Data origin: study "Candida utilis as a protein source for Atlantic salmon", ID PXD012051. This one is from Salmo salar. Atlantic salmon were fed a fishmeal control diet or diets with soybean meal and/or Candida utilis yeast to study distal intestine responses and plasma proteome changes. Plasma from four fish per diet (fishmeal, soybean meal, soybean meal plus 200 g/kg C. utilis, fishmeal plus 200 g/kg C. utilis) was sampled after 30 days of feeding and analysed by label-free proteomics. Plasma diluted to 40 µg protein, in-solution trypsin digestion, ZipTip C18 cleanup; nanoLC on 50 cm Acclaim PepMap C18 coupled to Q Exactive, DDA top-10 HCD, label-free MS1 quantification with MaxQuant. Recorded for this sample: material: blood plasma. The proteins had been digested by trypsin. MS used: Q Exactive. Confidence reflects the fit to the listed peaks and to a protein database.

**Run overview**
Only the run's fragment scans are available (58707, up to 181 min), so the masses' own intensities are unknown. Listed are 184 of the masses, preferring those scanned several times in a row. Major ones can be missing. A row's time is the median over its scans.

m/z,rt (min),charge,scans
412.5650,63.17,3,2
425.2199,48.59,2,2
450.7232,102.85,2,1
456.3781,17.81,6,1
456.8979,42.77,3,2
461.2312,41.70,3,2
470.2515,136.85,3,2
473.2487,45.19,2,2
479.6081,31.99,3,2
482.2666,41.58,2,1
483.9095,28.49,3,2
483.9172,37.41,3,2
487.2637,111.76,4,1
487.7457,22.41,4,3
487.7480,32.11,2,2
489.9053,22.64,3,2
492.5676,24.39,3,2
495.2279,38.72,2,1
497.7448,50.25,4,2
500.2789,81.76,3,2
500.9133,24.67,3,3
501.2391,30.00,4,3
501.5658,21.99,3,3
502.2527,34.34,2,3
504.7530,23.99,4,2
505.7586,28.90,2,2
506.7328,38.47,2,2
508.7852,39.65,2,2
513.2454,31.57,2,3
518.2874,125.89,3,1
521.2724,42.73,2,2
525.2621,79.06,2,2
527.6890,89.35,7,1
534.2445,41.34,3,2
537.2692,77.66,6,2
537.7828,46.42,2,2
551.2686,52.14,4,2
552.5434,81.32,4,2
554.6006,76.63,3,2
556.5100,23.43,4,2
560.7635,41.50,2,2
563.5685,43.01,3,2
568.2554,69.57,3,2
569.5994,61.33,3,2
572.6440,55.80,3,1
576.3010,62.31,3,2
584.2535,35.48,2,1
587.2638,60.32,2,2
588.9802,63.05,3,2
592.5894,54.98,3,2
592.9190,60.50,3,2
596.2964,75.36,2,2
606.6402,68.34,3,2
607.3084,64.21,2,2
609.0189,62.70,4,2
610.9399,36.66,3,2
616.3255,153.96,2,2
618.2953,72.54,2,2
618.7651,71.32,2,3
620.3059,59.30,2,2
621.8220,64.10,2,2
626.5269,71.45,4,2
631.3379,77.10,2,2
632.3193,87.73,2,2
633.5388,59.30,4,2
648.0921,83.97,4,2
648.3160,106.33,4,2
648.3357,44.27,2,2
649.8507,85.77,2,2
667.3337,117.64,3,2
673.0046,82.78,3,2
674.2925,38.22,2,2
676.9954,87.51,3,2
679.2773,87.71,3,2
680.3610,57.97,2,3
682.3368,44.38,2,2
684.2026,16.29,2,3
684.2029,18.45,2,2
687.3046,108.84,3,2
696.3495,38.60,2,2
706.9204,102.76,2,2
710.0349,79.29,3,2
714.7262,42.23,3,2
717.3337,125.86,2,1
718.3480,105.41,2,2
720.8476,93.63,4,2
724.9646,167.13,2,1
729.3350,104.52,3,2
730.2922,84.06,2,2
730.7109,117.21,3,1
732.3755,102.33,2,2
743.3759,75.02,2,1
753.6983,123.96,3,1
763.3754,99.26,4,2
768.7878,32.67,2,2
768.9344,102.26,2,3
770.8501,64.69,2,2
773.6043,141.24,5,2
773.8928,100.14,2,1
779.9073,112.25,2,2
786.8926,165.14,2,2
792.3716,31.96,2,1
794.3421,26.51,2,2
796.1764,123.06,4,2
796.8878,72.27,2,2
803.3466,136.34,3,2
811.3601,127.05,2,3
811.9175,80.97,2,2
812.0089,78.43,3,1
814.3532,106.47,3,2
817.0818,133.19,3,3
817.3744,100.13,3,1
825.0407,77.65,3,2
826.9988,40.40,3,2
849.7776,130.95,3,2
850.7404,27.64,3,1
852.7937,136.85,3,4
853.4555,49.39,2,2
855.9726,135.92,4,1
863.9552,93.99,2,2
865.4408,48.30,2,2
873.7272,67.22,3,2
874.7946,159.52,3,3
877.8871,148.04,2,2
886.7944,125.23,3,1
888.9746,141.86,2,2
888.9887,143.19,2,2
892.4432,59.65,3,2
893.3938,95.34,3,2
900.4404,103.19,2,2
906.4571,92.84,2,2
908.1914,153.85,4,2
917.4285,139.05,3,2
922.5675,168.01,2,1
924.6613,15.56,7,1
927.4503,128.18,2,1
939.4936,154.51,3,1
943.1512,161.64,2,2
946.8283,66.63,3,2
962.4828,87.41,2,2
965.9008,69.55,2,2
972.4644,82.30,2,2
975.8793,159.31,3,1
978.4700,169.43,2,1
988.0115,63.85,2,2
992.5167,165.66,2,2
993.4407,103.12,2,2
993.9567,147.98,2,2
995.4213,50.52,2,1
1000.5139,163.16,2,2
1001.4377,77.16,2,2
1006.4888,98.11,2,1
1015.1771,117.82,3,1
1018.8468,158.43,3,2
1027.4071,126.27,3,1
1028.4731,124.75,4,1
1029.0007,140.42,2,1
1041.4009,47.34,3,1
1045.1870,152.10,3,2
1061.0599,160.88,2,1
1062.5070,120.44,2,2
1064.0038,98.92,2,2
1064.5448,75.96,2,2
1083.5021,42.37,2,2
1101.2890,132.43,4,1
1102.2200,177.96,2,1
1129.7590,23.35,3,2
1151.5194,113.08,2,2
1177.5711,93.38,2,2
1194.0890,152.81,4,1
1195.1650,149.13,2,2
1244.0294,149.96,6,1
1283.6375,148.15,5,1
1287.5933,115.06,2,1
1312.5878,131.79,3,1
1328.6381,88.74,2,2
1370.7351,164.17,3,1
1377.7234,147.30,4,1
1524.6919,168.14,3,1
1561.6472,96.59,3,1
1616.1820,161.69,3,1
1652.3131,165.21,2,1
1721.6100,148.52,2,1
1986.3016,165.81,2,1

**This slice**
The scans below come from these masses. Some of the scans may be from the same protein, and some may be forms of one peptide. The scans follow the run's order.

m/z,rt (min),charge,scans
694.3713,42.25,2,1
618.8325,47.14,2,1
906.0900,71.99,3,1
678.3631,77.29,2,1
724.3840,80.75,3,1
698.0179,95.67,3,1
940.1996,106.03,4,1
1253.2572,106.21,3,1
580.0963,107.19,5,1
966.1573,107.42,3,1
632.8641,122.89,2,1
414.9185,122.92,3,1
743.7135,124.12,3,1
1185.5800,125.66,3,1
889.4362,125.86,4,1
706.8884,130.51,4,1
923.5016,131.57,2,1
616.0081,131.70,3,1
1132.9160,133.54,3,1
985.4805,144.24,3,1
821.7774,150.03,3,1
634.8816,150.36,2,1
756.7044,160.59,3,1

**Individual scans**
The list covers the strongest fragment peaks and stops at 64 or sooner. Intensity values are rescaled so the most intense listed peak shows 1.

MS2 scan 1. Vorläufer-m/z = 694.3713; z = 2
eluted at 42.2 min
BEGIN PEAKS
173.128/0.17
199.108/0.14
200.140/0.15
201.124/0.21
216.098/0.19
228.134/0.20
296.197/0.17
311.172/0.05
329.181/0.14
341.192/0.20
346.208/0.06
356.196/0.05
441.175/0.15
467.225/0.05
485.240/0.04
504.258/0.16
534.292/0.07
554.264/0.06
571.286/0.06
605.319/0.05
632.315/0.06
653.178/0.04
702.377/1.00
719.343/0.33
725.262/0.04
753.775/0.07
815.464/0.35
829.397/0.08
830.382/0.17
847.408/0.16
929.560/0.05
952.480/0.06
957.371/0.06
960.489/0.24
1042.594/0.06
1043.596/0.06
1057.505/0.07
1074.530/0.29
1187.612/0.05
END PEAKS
Shortlist:
1) VTLNLQSQYHGK - 99%
Source protein: Alpha-2-macroglobulin (LOC106580921, A0A1S3NRT6)
Ions assigned:
y3 +HGK: 341.19
y4 +Y: 504.26
y5 +Q: 632.32
y6 +S: 719.34
y7 +Q: 847.41
y8 +L: 960.49
y9 +N: 1074.53
y10 +L: 1187.61
b2 +VT: 201.12
y7-18: 829.40
y7-17: 830.38
y9-17: 1057.51
b3-18: 296.20
a2: 173.13
internal LN-28: 200.14
internal QS: 216.10
internal LN: 228.13
internal TLN-18: 311.17
internal TLN: 329.18

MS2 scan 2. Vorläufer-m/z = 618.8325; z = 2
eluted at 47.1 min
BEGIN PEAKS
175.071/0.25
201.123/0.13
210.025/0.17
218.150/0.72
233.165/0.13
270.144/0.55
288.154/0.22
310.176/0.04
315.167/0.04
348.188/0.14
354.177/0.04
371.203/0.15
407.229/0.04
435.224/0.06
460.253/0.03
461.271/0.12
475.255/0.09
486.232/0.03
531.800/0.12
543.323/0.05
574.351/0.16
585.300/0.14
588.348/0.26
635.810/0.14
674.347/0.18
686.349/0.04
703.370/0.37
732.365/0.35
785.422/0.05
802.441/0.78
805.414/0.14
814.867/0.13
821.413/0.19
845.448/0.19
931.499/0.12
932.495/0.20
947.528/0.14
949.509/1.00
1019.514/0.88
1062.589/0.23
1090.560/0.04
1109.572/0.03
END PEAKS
Shortlist:
1) SSLFVDRVDAK - 99%
Source protein: Alpha-2-macroglobulin (LOC106580921, A0A1S3NRT6)
Ions assigned:
y2 +AK: 218.15
y5 +RVD: 588.35
y6 +D: 703.37
y7 +V: 802.44
y8 +F: 949.51
y8(2+): 475.26
y9 +L: 1062.59
y9(2+): 531.80
b2 +SS: 175.07
b3 +L: 288.15
b4 +F: 435.22
b7 +VDR: 805.41
b9 +VD: 1019.51
b10 +A: 1090.56
y2-17: 201.12
y3-18: 315.17
y6-17: 686.35
y7-17: 785.42
y8-18: 931.50
y8-17: 932.50
b3-18: 270.14
a4: 407.23
internal VDR: 371.20
internal DRVD: 486.23

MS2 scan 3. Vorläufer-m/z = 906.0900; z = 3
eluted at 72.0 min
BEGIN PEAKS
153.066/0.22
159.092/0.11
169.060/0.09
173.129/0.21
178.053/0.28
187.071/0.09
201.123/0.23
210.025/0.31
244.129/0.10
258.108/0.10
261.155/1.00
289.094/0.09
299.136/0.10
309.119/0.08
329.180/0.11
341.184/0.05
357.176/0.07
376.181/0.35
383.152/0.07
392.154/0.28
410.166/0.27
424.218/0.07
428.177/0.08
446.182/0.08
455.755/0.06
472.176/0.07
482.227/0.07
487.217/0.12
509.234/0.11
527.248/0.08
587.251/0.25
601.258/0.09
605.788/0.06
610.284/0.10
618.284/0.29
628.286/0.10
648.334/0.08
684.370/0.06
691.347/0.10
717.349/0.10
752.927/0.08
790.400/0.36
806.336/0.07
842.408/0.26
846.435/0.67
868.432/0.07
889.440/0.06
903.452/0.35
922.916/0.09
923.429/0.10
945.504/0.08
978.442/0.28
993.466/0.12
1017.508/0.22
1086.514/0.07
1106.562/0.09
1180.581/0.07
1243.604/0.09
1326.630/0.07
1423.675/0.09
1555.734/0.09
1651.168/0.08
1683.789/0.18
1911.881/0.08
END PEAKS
Shortlist:
1) EGASTVTVQC(+57.02)PSGAQHLFEVNQN(+0.98)NK - 95%
Source protein: Alpha-2-macroglobulin (LOC106580921, A0A1S3NRT6)
Ions assigned:
y2 +NK: 261.16
y3 +N(+0.98): 376.18
y5 +NQ: 618.28
y6 +V: 717.35
y8 +FE: 993.47
y10 +HL: 1243.60
y15: 1683.79
y15(2+): 842.41
y19(2+): 1086.51
b2 +EG: 187.07
b3 +A: 258.11
b5 +ST: 446.18
y2-17: 244.13
y4-17: 487.22
y5-17: 601.26
b2-18: 169.06
b5-18: 428.18
b6-18: 527.25
b7-18: 628.29
internal TVQ: 329.18
internal NQN(+0.98)N: 472.18

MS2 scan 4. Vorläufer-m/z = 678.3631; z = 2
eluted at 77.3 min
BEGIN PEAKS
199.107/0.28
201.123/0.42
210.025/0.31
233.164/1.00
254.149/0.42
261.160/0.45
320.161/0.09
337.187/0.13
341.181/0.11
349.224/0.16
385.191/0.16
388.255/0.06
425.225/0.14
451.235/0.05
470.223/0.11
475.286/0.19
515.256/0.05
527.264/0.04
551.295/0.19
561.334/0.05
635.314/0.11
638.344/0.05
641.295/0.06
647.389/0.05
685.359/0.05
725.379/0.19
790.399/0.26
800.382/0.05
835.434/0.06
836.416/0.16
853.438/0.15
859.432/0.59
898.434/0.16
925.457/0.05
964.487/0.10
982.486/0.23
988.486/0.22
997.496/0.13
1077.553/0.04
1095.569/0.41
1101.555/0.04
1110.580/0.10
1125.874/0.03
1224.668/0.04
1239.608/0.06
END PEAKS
Shortlist:
1) FILEQSYSLQK - 99%
Source protein: Serpin peptidase inhibitor, clade A (Alpha-1 antiproteinase, antitrypsin), member 10a (serpina10a, A0A1S3MC75)
Ions assigned:
y3 +LQK: 388.26
y4 +S: 475.29
y5 +Y: 638.34
y6 +S: 725.38
y7 +Q: 853.44
y8 +E: 982.49
y9 +L: 1095.57
b2 +FI: 261.16
y7-18: 835.43
y7-17: 836.42
y8-18: 964.49
y9-18: 1077.55
a2: 233.16

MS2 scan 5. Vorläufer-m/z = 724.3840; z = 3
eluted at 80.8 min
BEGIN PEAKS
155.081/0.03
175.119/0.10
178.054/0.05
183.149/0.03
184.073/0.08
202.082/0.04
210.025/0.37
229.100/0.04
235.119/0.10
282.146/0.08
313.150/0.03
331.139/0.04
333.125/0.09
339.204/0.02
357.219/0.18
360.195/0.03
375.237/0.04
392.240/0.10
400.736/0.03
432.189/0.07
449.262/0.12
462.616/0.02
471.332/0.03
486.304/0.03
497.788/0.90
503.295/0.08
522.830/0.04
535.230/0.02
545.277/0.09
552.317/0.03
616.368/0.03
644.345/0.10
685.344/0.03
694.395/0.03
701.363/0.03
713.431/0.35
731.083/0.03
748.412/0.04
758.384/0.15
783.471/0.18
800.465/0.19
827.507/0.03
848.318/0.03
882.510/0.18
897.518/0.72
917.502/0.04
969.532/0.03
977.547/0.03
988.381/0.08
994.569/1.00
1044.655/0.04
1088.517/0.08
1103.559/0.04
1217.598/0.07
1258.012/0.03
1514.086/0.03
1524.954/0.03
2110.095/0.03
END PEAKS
Shortlist:
1) LVM(+15.99)GQVGGFGGSAPPSPIQTVR - 99%
Source protein: Alpha-2-macroglobulin (LOC106580921, A0A1S3NRT6)
Ions assigned:
y1 +R: 175.12
y3 +TV: 375.24
y4 +Q: 503.30
y6 +PI: 713.43
y6(2+): 357.22
y7 +S: 800.47
y7(2+): 400.74
y8 +P: 897.52
y8(2+): 449.26
y9 +P: 994.57
y9(2+): 497.79
b3 +LVM(+15.99): 360.20
b5 +GQ: 545.28
b6 +V: 644.35
b7 +G: 701.36
b8 +G: 758.38
y9-17: 977.55
b12-18: 1088.52
internal GGS-18: 184.07
internal GGS: 202.08
internal PPS: 282.15
internal GSAP: 313.15
internal M(+15.99)GQ: 333.13
internal PIQ: 339.20
internal VM(+15.99)GQ: 432.19

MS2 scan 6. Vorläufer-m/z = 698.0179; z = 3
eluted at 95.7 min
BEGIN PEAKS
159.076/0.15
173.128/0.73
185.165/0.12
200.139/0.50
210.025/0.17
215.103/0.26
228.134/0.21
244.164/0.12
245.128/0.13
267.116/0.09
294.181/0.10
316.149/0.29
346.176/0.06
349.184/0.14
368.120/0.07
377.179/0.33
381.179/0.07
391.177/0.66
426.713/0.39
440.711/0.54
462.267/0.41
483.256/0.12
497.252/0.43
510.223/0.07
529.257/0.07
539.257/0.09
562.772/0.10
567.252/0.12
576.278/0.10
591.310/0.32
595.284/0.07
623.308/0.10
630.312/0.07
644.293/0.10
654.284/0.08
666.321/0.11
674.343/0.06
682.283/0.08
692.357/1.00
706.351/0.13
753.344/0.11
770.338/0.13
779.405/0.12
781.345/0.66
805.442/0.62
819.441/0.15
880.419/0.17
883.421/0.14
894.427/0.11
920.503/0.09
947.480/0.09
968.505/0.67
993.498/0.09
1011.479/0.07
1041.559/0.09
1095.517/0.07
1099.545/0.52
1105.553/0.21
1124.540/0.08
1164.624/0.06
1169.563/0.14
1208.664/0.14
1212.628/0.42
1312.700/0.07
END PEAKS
Shortlist:
1) VDAKDDHVLMYLTELSSR - 99%
Source protein: Alpha-2-macroglobulin (LOC106580921, A0A1S3NRT6)
Ions assigned:
y3 +SSR: 349.18
y4 +L: 462.27
y5 +E: 591.31
y6 +T: 692.36
y7 +L: 805.44
y8 +Y: 968.51
y9 +M: 1099.55
y10 +L: 1212.63
b2 +VD: 215.10
b5 +AKD: 529.26
b6 +D: 644.29
b7 +H: 781.35
b7(2+): 391.18
b8 +V: 880.42
b8(2+): 440.71
b9 +L: 993.50
b9(2+): 497.25
b10 +M: 1124.54
b10(2+): 562.77
y6-18: 674.34
internal AK: 200.14
internal DDH: 368.12
Probably mixed in: NLGTQLM(+15.99)LEM(+15.99)SK [z=2] - b2 228.13, y3 381.18, y4 510.22, y5 623.31, y6 770.34, y7 883.42, y8 1011.48

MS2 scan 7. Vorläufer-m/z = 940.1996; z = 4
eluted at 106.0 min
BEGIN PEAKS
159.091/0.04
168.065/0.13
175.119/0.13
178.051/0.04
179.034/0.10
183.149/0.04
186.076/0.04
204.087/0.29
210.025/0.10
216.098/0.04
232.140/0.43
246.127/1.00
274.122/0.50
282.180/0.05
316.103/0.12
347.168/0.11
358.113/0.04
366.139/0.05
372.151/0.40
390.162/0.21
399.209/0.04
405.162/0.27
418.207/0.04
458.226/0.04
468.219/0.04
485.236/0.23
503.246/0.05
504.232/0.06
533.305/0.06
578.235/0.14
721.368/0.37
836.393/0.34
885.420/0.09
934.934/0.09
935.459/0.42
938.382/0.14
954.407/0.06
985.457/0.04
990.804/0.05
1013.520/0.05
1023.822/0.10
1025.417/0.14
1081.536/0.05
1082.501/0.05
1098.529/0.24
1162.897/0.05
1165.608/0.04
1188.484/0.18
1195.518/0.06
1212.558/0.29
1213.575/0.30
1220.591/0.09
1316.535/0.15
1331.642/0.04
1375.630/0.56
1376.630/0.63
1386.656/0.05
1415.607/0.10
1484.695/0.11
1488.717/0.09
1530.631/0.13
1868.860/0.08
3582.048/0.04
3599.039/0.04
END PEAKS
Shortlist:
1) C(+57.02)IMVSVTPAHSLDYTLTPLKDVQYSSC(+57.02)LC(+57.02)AN(+0.98)GR - 99%
Source protein: Alpha-2-macroglobulin (LOC106580921, A0A1S3NRT6)
Ions assigned:
y1 +R: 175.12
y2 +G: 232.14
y3 +N(+0.98): 347.17
y4 +A: 418.21
y5 +C(+57.02): 578.24
y8 +SC(+57.02)L: 938.38
y9 +S: 1025.42
y10 +Y: 1188.48
y11 +Q: 1316.54
y12 +V: 1415.61
y13 +D: 1530.63
y16 +PLK: 1868.86
y16(2+): 934.93
y17(2+) +T: 985.46
b2 +C(+57.02)I: 274.12
b3 +M: 405.16
b4 +V: 504.23
a2: 246.13

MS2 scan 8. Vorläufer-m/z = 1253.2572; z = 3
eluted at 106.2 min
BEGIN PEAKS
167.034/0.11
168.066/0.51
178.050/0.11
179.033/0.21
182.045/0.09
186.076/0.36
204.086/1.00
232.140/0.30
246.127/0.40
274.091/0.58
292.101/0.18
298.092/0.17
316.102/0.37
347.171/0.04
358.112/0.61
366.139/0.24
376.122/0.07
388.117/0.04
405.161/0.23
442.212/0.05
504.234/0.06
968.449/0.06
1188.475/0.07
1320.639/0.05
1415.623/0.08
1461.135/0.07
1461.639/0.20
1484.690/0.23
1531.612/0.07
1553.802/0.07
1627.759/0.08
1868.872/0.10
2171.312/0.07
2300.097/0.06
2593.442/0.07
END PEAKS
The same neutral mass as scan 7, in a different charge state and at about the same time. Recurring here: scan 7's b3, b4, y2, y3, y10, y12 and y16.
Shortlist:
1) C(+57.02)IMVSVTPAHSLDYTLTPLKDVQYSSC(+57.02)LC(+57.02)AN(+0.98)GR - 60%
Source protein: Alpha-2-macroglobulin (LOC106580921, A0A1S3NRT6), if the peptide is right
Ions assigned:
y2 +GR: 232.14
y3 +N(+0.98): 347.17
y10: 1188.48
y12 +VQ: 1415.62
y16: 1868.87
y29(2+): 1627.76
b3 +C(+57.02)IM: 405.16
b4 +V: 504.23
a2: 246.13

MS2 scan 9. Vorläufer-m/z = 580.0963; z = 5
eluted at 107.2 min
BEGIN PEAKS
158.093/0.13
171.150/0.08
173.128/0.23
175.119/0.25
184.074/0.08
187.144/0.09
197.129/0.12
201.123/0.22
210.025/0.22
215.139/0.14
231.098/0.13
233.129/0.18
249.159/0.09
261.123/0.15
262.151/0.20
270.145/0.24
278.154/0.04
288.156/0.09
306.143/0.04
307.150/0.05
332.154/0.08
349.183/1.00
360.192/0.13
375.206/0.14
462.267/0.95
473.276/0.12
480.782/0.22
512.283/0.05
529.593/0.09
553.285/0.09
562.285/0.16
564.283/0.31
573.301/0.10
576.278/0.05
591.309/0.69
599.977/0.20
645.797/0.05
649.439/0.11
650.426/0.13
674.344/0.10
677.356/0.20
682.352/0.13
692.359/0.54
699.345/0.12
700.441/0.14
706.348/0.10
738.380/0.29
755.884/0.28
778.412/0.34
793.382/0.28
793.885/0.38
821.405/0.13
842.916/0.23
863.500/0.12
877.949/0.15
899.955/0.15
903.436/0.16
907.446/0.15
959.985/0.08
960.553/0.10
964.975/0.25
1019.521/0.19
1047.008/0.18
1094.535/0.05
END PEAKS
Compared with scan 6, the neutral mass is about 804.41 Da heavier. Recurring here: that scan's y3, y4, y5 and y6. Moved by the same mass, divided by the ion's charge: that scan's b2 to 1019.52 (b9 here), b7(2+) to 793.38 (b14(2+) here), b8(2+) to 842.92 (b15(2+) here), b10(2+) to 964.98 (b17(2+) here).
Shortlist:
1) SSLFVDRVDAKDDHVLMYLTELSSR - 99%
Source protein: Alpha-2-macroglobulin (LOC106580921, A0A1S3NRT6)
Ions assigned:
y1 +R: 175.12
y2 +S: 262.15
y3 +S: 349.18
y4 +L: 462.27
y5 +E: 591.31
y6 +T: 692.36
b3 +SSL: 288.16
b9: 1019.52
b14(2+): 793.38
b15(2+) +V: 842.92
b15(3+): 562.29
b16(3+) +L: 599.98
b17(2+) +M: 964.98
y1-17: 158.09
y3-17: 332.15
y5-18: 573.30
y6-18: 674.34
b3-18: 270.15
b19-17(2+): 1094.54
internal SL-28: 173.13
internal LT-28: 187.14
internal LT-18: 197.13
internal SL: 201.12
internal LT: 215.14
internal TE: 231.10
b14(2+) iso1: 793.89

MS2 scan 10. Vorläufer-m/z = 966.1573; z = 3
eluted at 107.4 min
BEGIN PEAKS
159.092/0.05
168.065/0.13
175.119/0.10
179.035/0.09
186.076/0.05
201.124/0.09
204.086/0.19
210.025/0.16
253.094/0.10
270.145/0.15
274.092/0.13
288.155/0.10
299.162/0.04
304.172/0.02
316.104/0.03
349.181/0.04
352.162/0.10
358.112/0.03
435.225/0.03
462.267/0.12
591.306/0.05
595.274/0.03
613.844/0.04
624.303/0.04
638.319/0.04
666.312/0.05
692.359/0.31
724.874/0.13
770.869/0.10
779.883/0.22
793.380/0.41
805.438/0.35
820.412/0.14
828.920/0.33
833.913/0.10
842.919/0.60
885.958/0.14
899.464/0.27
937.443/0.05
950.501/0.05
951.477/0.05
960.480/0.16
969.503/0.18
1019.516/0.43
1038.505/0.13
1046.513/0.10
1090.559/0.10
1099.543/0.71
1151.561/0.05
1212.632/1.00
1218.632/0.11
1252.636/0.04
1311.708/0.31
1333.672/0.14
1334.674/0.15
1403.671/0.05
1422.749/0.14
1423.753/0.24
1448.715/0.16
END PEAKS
Same neutral mass as scan 9, in a different charge state and at about the same time. The peaks in common include scan 9's b9, b14(2+), b15(2+), y1, y3, y4, y5 and y6.
Shortlist:
1) SSLFVDRVDAKDDHVLMYLTELSSR - 99%
Source protein: Alpha-2-macroglobulin (LOC106580921, A0A1S3NRT6)
Ions assigned:
y1 +R: 175.12
y3 +SS: 349.18
y4 +L: 462.27
y5 +E: 591.31
y6 +T: 692.36
y7 +L: 805.44
y9 +MY: 1099.54
y10 +L: 1212.63
y11 +V: 1311.71
y12(2+) +H: 724.87
b3 +SSL: 288.16
b4 +F: 435.23
b9: 1019.52
b10 +A: 1090.56
b11 +K: 1218.63
b12 +D: 1333.67
b13 +D: 1448.72
b14(2+) +H: 793.38
b15(2+) +V: 842.92
b16(2+) +L: 899.46
b18(2+) +MY: 1046.51
y8-18: 950.50
y8-17: 951.48
b3-18: 270.15
b15-18(2+): 833.91
p-17(3+): 960.48
internal SL: 201.12
internal DH: 253.09
internal DHV: 352.16
b12 iso1: 1334.67

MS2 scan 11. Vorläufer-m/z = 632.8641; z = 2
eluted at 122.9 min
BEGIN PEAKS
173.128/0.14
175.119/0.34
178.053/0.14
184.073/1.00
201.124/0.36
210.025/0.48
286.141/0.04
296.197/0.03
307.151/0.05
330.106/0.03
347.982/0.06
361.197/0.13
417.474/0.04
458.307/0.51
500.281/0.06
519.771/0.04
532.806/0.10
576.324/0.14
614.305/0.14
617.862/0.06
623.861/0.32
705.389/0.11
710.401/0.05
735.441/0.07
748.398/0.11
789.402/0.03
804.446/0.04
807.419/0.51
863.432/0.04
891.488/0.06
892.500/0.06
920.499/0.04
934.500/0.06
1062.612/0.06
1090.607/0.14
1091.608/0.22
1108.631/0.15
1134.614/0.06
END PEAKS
Shortlist: no peptide assigned

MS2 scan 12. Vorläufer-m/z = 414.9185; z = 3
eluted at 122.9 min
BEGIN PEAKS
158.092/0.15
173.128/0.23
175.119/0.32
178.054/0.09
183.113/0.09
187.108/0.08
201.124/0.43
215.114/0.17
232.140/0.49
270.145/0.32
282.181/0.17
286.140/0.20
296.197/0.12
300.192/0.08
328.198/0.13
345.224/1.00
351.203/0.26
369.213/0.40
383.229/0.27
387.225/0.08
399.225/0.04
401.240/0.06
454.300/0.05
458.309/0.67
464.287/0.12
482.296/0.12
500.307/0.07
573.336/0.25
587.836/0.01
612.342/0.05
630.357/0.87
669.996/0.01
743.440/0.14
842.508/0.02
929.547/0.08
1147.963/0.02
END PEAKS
Shortlist:
1) ISLSVLGDILGR - 99%
Source protein: Alpha-2-macroglobulin (LOC106580921, A0A1S3NRT6)
Ions assigned:
y1 +R: 175.12
y2 +G: 232.14
y3 +L: 345.22
y4 +I: 458.31
y5 +D: 573.34
y6 +G: 630.36
y7 +L: 743.44
y8 +V: 842.51
y9 +S: 929.55
b2 +IS: 201.12
b4 +LS: 401.24
b5 +V: 500.31
y1-17: 158.09
y2-17: 215.11
y3-17: 328.20
y6-18: 612.34
b2-18: 183.11
b3-18: 296.20
b4-18: 383.23
b5-18: 482.30
a2: 173.13
internal SV: 187.11
internal LSV-18: 282.18
internal LGD: 286.14
internal LSV: 300.19
internal SLSV: 387.23
internal LGDI: 399.23

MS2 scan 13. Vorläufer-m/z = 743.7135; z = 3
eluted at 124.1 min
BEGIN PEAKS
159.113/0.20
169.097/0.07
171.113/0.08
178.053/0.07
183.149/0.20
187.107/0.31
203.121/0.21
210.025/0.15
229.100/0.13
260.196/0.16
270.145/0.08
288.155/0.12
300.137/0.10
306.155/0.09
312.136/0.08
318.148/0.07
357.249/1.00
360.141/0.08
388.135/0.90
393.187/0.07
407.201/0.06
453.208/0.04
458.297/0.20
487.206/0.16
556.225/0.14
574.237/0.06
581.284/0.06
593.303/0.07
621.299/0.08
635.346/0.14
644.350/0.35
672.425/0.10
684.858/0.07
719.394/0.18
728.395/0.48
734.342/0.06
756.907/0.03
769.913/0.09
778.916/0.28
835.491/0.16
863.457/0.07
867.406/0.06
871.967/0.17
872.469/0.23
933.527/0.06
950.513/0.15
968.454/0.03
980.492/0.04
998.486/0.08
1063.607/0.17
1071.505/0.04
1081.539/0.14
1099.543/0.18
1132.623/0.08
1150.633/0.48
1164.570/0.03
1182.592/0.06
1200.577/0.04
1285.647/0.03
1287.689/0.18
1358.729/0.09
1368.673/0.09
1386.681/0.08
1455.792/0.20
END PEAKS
Shortlist:
1) C(+39.99)IMVSVTPAHSLDYTLTPLK - 70%
Source protein: Alpha-2-macroglobulin (LOC106580921, A0A1S3NRT6), if the peptide is right
Ions assigned:
y2 +LK: 260.20
y3 +P: 357.25
y4 +T: 458.30
y6 +TL: 672.43
y7 +Y: 835.49
y8 +D: 950.51
y9 +L: 1063.61
y10 +S: 1150.63
y11 +H: 1287.69
y11(2+): 644.35
y12 +A: 1358.73
y13 +P: 1455.79
y13(2+): 728.40
y14(2+) +T: 778.92
y16(2+) +SV: 871.97
b3 +C(+39.99)IM: 388.14
b4 +V: 487.21
b5 +S: 574.24
y10-18: 1132.62
y11-18(2+): 635.35
y13-18(2+): 719.39
y14-18(2+): 769.91
y16-17(2+): 863.46
b5-18: 556.23
a2: 229.10
a3: 360.14
internal VS-28: 159.11
internal PA: 169.10
internal VS: 187.11
internal TPA: 270.15
internal SVT: 288.16
internal MVS-18: 300.14
internal PAH: 306.16
internal MVS: 318.15
internal PAHS: 393.19
internal TPAH: 407.20
internal HSLD: 453.21
internal PAHSLD: 621.30
y16(2+) iso1: 872.47

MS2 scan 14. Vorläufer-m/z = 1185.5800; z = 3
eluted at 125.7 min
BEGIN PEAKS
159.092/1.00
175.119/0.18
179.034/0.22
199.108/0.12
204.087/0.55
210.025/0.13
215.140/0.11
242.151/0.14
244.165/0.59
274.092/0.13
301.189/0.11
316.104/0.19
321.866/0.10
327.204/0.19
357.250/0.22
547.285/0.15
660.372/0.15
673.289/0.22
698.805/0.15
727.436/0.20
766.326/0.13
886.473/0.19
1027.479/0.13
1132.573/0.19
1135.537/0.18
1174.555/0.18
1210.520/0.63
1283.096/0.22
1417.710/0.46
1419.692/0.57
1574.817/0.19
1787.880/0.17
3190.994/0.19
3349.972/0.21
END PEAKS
Shortlist:
1) AEGTEKTDTYNWLLC(+57.02)PTGVTMTEEVELQLPK via the M+1 peak - 60%
Source protein: Alpha-2-macroglobulin (LOC106580921, A0A1S3NRT6), if the peptide is right
Ions assigned:
y2 +PK: 244.17
y3 +L: 357.25
y6 +ELQ: 727.44
b11: 1210.52
b12(2+) +W: 698.81
internal PT: 199.11
internal LQ: 242.15
imm W: 159.09

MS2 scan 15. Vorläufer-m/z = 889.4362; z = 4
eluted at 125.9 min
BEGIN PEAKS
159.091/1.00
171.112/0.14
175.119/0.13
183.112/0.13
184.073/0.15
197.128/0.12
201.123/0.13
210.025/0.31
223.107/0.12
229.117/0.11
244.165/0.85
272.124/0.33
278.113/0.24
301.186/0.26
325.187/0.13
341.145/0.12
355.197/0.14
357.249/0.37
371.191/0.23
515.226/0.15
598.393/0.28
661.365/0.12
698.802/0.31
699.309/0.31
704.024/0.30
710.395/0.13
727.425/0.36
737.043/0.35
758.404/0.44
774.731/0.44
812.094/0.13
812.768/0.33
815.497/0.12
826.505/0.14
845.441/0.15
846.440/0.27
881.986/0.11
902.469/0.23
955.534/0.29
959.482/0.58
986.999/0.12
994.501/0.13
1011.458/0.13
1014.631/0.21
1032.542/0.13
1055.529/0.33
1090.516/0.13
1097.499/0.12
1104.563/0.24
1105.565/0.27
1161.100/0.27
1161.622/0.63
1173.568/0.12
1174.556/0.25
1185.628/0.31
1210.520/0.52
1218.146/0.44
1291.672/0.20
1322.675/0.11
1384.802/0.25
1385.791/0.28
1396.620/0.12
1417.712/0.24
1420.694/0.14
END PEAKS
Shortlist:
1) AEGTEKTDTYNWLLC(+57.02)PTGVTMTEEVELQLPK via the M+1 peak - 90%
Source protein: Alpha-2-macroglobulin (LOC106580921, A0A1S3NRT6)
Ions assigned:
y2 +PK: 244.17
y3 +L: 357.25
y5 +LQ: 598.39
y6 +E: 727.43
y7 +V: 826.51
y8 +E: 955.53
y10 +TE: 1185.63
y12 +TM: 1417.71
b11: 1210.52
b12 +W: 1396.62
b12(2+): 698.80
y6-17: 710.40
b4-18: 341.15
internal PTGV: 355.20
internal ELQ: 371.19
imm W: 159.09
b12(2+) iso1: 699.31

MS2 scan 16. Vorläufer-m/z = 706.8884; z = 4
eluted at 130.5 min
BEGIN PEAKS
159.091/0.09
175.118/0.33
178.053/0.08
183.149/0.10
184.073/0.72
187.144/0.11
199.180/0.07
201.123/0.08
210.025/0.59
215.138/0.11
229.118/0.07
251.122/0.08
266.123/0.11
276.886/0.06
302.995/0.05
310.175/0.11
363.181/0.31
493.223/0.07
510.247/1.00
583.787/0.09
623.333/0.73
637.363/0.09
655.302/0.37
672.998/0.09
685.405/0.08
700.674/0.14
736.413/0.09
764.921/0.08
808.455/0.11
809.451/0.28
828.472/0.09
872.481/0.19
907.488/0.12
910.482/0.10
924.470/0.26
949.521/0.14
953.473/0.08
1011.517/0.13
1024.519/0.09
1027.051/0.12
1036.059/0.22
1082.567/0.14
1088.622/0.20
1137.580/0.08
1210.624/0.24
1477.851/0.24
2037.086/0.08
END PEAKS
Shortlist:
1) LTVNRPFLFLIYHQATSSILFMGR - 99%
Source protein: Serpin peptidase inhibitor, clade A (Alpha-1 antiproteinase, antitrypsin), member 10a (serpina10a, A0A1S3MC75)
Ions assigned:
y1 +R: 175.12
y3 +MG: 363.18
y4 +F: 510.25
y5 +L: 623.33
y6 +I: 736.41
y8 +SS: 910.48
y9 +T: 1011.52
y10 +A: 1082.57
y11 +Q: 1210.62
b2 +LT: 215.14
b7: 828.47
b9 +LF: 1088.62
b12 +LIY: 1477.85
y4-17: 493.22
b16-17(2+): 949.52
b18-18(2+): 1036.06
a2: 187.14
internal TV: 201.12
internal HQ: 266.12

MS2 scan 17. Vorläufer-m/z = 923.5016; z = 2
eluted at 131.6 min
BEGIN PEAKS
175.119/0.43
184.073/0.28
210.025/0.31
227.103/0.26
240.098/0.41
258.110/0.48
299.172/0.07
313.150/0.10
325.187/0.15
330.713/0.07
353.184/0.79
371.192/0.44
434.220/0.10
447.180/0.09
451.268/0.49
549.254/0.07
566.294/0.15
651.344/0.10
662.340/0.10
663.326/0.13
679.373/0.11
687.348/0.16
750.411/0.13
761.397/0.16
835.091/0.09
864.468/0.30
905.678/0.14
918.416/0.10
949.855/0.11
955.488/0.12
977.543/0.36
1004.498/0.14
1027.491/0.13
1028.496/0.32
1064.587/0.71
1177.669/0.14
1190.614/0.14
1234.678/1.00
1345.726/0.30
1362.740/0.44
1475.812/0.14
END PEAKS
Shortlist:
1) EQLLQGLSLNALDYLR - 90%
Source protein: Serpin peptidase inhibitor, clade A (Alpha-1 antiproteinase, antitrypsin), member 10a (serpina10a, A0A1S3MC75)
Ions assigned:
y1 +R: 175.12
y3 +YL: 451.27
y4 +D: 566.29
y5 +L: 679.37
y6 +A: 750.41
y7 +N: 864.47
y8 +L: 977.54
y9 +S: 1064.59
y10 +L: 1177.67
y11 +G: 1234.68
y12 +Q: 1362.74
y13 +L: 1475.81
b2 +EQ: 258.11
b3 +L: 371.19
y5-17: 662.34
y12-17: 1345.73
b2-18: 240.10
b3-18: 353.18
b6-18: 651.34
internal LQG: 299.17

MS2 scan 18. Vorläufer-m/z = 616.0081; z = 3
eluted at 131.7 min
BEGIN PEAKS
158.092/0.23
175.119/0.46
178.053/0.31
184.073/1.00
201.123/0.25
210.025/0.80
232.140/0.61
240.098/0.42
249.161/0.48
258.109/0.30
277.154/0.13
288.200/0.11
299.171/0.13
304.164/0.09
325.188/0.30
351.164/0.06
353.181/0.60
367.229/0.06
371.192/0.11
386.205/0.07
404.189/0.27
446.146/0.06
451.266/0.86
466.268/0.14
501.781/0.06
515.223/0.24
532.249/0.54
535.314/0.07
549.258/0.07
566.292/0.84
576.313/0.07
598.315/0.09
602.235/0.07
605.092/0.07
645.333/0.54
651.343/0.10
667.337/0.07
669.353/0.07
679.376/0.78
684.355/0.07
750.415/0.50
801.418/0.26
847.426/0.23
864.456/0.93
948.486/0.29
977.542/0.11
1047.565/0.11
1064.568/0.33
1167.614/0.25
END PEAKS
Same neutral mass as scan 17, in a different charge state and at about the same time. Shared peaks include scan 17's y1, y3, y4, y5, y6, y7, y8 and y9.
Shortlist:
1) EQLLQGLSLNALDYLR - 99%
Source protein: Serpin peptidase inhibitor, clade A (Alpha-1 antiproteinase, antitrypsin), member 10a (serpina10a, A0A1S3MC75)
Ions assigned:
y1 +R: 175.12
y2 +L: 288.20
y3 +Y: 451.27
y4 +D: 566.29
y5 +L: 679.38
y6 +A: 750.42
y7 +N: 864.46
y8 +L: 977.54
y9 +S: 1064.57
b2 +EQ: 258.11
b3 +L: 371.19
b6 +LQG: 669.35
y1-17: 158.09
y4-17: 549.26
y7-17: 847.43
b2-18: 240.10
b3-18: 353.18
b4-18: 466.27
b6-18: 651.34
internal LS: 201.12
internal YL-28: 249.16
internal YL: 277.15
internal LQG: 299.17
internal QGLS: 386.21

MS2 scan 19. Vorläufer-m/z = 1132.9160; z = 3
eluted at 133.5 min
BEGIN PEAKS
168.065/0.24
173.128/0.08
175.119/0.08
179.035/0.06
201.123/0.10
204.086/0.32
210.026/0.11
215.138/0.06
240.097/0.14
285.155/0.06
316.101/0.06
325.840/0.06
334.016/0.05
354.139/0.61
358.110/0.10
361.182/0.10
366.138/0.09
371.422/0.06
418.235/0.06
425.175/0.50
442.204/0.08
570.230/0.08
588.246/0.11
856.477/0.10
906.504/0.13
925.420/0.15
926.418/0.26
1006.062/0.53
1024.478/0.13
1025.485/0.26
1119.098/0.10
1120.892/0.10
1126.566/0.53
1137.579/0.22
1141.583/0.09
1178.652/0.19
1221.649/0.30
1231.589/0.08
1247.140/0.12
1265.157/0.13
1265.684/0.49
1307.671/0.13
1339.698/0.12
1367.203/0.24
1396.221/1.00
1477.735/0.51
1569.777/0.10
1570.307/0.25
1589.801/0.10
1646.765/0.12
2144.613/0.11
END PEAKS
Shortlist:
1) QQNAYGGFSSTQDTVVALQALALYSTRVYSR via the M+2 peak - 85%
Source protein: Alpha-2-macroglobulin (LOC106580921, A0A1S3NRT6)
Ions assigned:
y1 +R: 175.12
y15(2+): 856.48
y18(2+) +TVV: 1006.06
y22(2+): 1221.65
y23(2+) +S: 1265.16
y25(2+) +GF: 1367.20
y29(2+): 1569.78
b4: 442.20
y20-17(2+): 1119.10
b2-17: 240.10
b3-17: 354.14
b4-17: 425.18
b5-17: 588.25
p-17(3+): 1126.57

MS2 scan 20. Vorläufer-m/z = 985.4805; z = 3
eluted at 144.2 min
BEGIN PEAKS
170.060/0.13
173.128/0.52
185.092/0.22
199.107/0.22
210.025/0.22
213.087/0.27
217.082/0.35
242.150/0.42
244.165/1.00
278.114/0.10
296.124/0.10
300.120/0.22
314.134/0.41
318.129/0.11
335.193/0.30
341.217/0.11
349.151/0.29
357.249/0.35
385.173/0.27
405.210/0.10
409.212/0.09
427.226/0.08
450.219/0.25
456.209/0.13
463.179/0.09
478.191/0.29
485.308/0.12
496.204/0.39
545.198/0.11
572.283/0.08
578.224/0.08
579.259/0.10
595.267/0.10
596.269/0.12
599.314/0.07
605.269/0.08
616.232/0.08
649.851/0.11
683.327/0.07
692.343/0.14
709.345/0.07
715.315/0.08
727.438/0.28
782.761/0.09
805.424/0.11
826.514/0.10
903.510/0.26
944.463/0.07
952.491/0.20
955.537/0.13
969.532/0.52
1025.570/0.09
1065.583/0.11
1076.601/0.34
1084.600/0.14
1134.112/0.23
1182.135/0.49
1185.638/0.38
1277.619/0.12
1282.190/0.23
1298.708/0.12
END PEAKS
Shortlist:
1) TDTYNWLLC(+57.02)PTGVTM(+15.99)TEEVELQLPK - 90%
Source protein: Alpha-2-macroglobulin (LOC106580921, A0A1S3NRT6)
Ions assigned:
y2 +PK: 244.17
y3 +L: 357.25
y4 +Q: 485.31
y6 +EL: 727.44
y8 +EV: 955.54
y9 +E: 1084.60
y10 +T: 1185.64
b2 +TD: 217.08
b3 +T: 318.13
b3-18: 300.12
b4-18: 463.18

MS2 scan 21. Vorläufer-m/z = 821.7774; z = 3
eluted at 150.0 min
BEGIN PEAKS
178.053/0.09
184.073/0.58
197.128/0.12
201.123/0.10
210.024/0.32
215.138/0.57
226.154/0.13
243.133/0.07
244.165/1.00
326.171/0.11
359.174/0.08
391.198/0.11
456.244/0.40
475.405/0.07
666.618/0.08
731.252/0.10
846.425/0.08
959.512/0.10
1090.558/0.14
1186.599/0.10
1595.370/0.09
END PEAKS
Shortlist:
1) ELTTNMIIVDLKMLSGFVPDPK via the M+2 peak - 90%
Source protein: Alpha-2-macroglobulin (LOC106580921, A0A1S3NRT6)
Ions assigned:
y2 +PK: 244.17
y4 +PD: 456.24
y8: 846.43
y9 +L: 959.51
y10 +M: 1090.56
b2 +EL: 243.13
y2-18: 226.15
b3-18: 326.17
a2: 215.14
internal VP: 197.13
internal LS: 201.12
internal NMI: 359.17
internal SGFV: 391.20

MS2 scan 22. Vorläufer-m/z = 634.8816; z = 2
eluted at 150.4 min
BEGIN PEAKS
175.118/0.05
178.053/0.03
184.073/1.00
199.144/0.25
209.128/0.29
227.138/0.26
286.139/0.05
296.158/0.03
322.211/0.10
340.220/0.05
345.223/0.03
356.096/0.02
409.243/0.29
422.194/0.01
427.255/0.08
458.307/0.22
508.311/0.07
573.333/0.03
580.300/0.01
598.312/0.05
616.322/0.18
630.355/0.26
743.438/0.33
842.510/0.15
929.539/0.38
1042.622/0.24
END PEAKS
Against scan 12, this peptide measures about 26.01 Da heavier. The peaks in common include scan 12's y1, y3, y4, y5, y6, y7, y8 and y9. Shifted by that mass: scan 12's b2 to 227.14, b4 to 427.26.
Shortlist:
1) (+26.02)-ISLSVLGDILGR - 85%
Source protein: Alpha-2-macroglobulin (LOC106580921, A0A1S3NRT6)
Ions assigned:
y1 +R: 175.12
y3 +LG: 345.22
y4 +I: 458.31
y5 +D: 573.33
y6 +G: 630.36
y7 +L: 743.44
y8 +V: 842.51
y9 +S: 929.54
y10 +L: 1042.62
b2 +(+26.02)-IS: 227.14
b3 +L: 340.22
b4 +S: 427.26
b2-18: 209.13
b3-18: 322.21
b4-18: 409.24
b5-18: 508.31
a2: 199.14
internal LGD: 286.14

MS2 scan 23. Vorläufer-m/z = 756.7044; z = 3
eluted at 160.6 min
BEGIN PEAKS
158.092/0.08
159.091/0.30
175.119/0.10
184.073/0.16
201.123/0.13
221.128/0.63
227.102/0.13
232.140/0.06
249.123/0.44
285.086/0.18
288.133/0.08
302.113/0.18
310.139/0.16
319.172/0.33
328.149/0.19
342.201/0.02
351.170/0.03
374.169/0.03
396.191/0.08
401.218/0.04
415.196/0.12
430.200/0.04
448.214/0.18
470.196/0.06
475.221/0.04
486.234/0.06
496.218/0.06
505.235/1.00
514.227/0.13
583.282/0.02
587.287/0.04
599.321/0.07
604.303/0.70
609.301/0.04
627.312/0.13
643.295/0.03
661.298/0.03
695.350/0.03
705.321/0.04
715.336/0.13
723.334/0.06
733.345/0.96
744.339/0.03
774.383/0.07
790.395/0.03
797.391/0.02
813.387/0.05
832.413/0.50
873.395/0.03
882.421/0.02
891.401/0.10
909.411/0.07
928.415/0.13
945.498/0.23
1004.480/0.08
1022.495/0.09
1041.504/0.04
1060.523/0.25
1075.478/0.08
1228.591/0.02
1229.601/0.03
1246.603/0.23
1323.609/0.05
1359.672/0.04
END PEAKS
Shortlist:
1) TFFPETWIWDLVEVGESGR - 99%
Source protein: Alpha-2-macroglobulin (LOC106580921, A0A1S3NRT6)
Ions assigned:
y1 +R: 175.12
y2 +G: 232.14
y3 +S: 319.17
y4 +E: 448.21
y5 +G: 505.24
y6 +V: 604.30
y7 +E: 733.35
y8 +V: 832.41
y9 +L: 945.50
y10 +D: 1060.52
y11 +W: 1246.60
b2 +TF: 249.12
b3 +F: 396.19
b6 +PET: 723.33
b7 +W: 909.41
b8 +I: 1022.50
b10 +WD: 1323.61
y1-17: 158.09
y4-18: 430.20
y7-18: 715.34
y11-18: 1228.59
b6-18: 705.32
b7-18: 891.40
b8-18: 1004.48
a2: 221.13
internal PE: 227.10
internal TW: 288.13
internal WD: 302.11
internal PET-18: 310.14
internal PET: 328.15
internal LVE: 342.20
internal FPE: 374.17
internal TWI: 401.22
internal IWD: 415.20
internal FPET: 475.22
internal PETW: 514.23
internal PETWI: 627.31
internal PETWIW: 813.39
imm W: 159.09
y11-18 iso1: 1229.60

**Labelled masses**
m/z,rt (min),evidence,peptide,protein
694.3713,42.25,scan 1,VTLNLQSQYHGK,Alpha-2-macroglobulin (A0A1S3NRT6)
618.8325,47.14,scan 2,SSLFVDRVDAK,Alpha-2-macroglobulin (A0A1S3NRT6)
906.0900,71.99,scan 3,EGASTVTVQC(+57.02)PSGAQHLFEVNQN(+0.98)NK,Alpha-2-macroglobulin (A0A1S3NRT6)
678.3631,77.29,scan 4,FILEQSYSLQK,serpina10a
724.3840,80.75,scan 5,LVM(+15.99)GQVGGFGGSAPPSPIQTVR,Alpha-2-macroglobulin (A0A1S3NRT6)
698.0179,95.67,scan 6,VDAKDDHVLMYLTELSSR,Alpha-2-macroglobulin (A0A1S3NRT6)
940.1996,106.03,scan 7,C(+57.02)IMVSVTPAHSLDYTLTPLKDVQYSSC(+57.02)LC(+57.02)AN(+0.98)GR,Alpha-2-macroglobulin (A0A1S3NRT6)
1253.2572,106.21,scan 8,C(+57.02)IMVSVTPAHSLDYTLTPLKDVQYSSC(+57.02)LC(+57.02)AN(+0.98)GR (uncertain),"Alpha-2-macroglobulin (A0A1S3NRT6), if the peptide is right"
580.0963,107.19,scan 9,SSLFVDRVDAKDDHVLMYLTELSSR,Alpha-2-macroglobulin (A0A1S3NRT6)
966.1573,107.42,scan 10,SSLFVDRVDAKDDHVLMYLTELSSR,Alpha-2-macroglobulin (A0A1S3NRT6)
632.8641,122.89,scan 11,unknown,-
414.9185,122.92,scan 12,ISLSVLGDILGR,Alpha-2-macroglobulin (A0A1S3NRT6)
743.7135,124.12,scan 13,C(+39.99)IMVSVTPAHSLDYTLTPLK (uncertain),"Alpha-2-macroglobulin (A0A1S3NRT6), if the peptide is right"
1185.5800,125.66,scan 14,AEGTEKTDTYNWLLC(+57.02)PTGVTMTEEVELQLPK via the M+1 peak (uncertain),"Alpha-2-macroglobulin (A0A1S3NRT6), if the peptide is right"
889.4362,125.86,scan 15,AEGTEKTDTYNWLLC(+57.02)PTGVTMTEEVELQLPK via the M+1 peak,Alpha-2-macroglobulin (A0A1S3NRT6)
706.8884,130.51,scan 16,LTVNRPFLFLIYHQATSSILFMGR,serpina10a
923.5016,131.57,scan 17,EQLLQGLSLNALDYLR,serpina10a
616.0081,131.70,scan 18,EQLLQGLSLNALDYLR,serpina10a
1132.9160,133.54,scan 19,QQNAYGGFSSTQDTVVALQALALYSTRVYSR via the M+2 peak,Alpha-2-macroglobulin (A0A1S3NRT6)
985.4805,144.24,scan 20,TDTYNWLLC(+57.02)PTGVTM(+15.99)TEEVELQLPK,Alpha-2-macroglobulin (A0A1S3NRT6)
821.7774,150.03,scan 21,ELTTNMIIVDLKMLSGFVPDPK via the M+2 peak,Alpha-2-macroglobulin (A0A1S3NRT6)
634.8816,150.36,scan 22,(+26.02)-ISLSVLGDILGR,Alpha-2-macroglobulin (A0A1S3NRT6)
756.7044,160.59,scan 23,TFFPETWIWDLVEVGESGR,Alpha-2-macroglobulin (A0A1S3NRT6)

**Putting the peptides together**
- Scans 1, 2, 3, 5, 6, 7, 9, 10, 12, 15, 19, 20, 21, 22 and 23: 13 peptides of Alpha-2-macroglobulin (LOC106580921, A0A1S3NRT6). These scans cover residues 727-767, 836-868, 922-952, 961-972, 1235-1290, 1353-1386 and 1393-1417 of its 1461 residues. Scans 8, 13 and 14 may belong here too.
- Scans 4, 16, 17 and 18: 3 peptides of Serpin peptidase inhibitor, clade A (Alpha-1 antiproteinase, antitrypsin), member 10a (serpina10a, A0A1S3MC75). These scans cover residues 79-94, 291-301 and 362-385 of its 392 residues.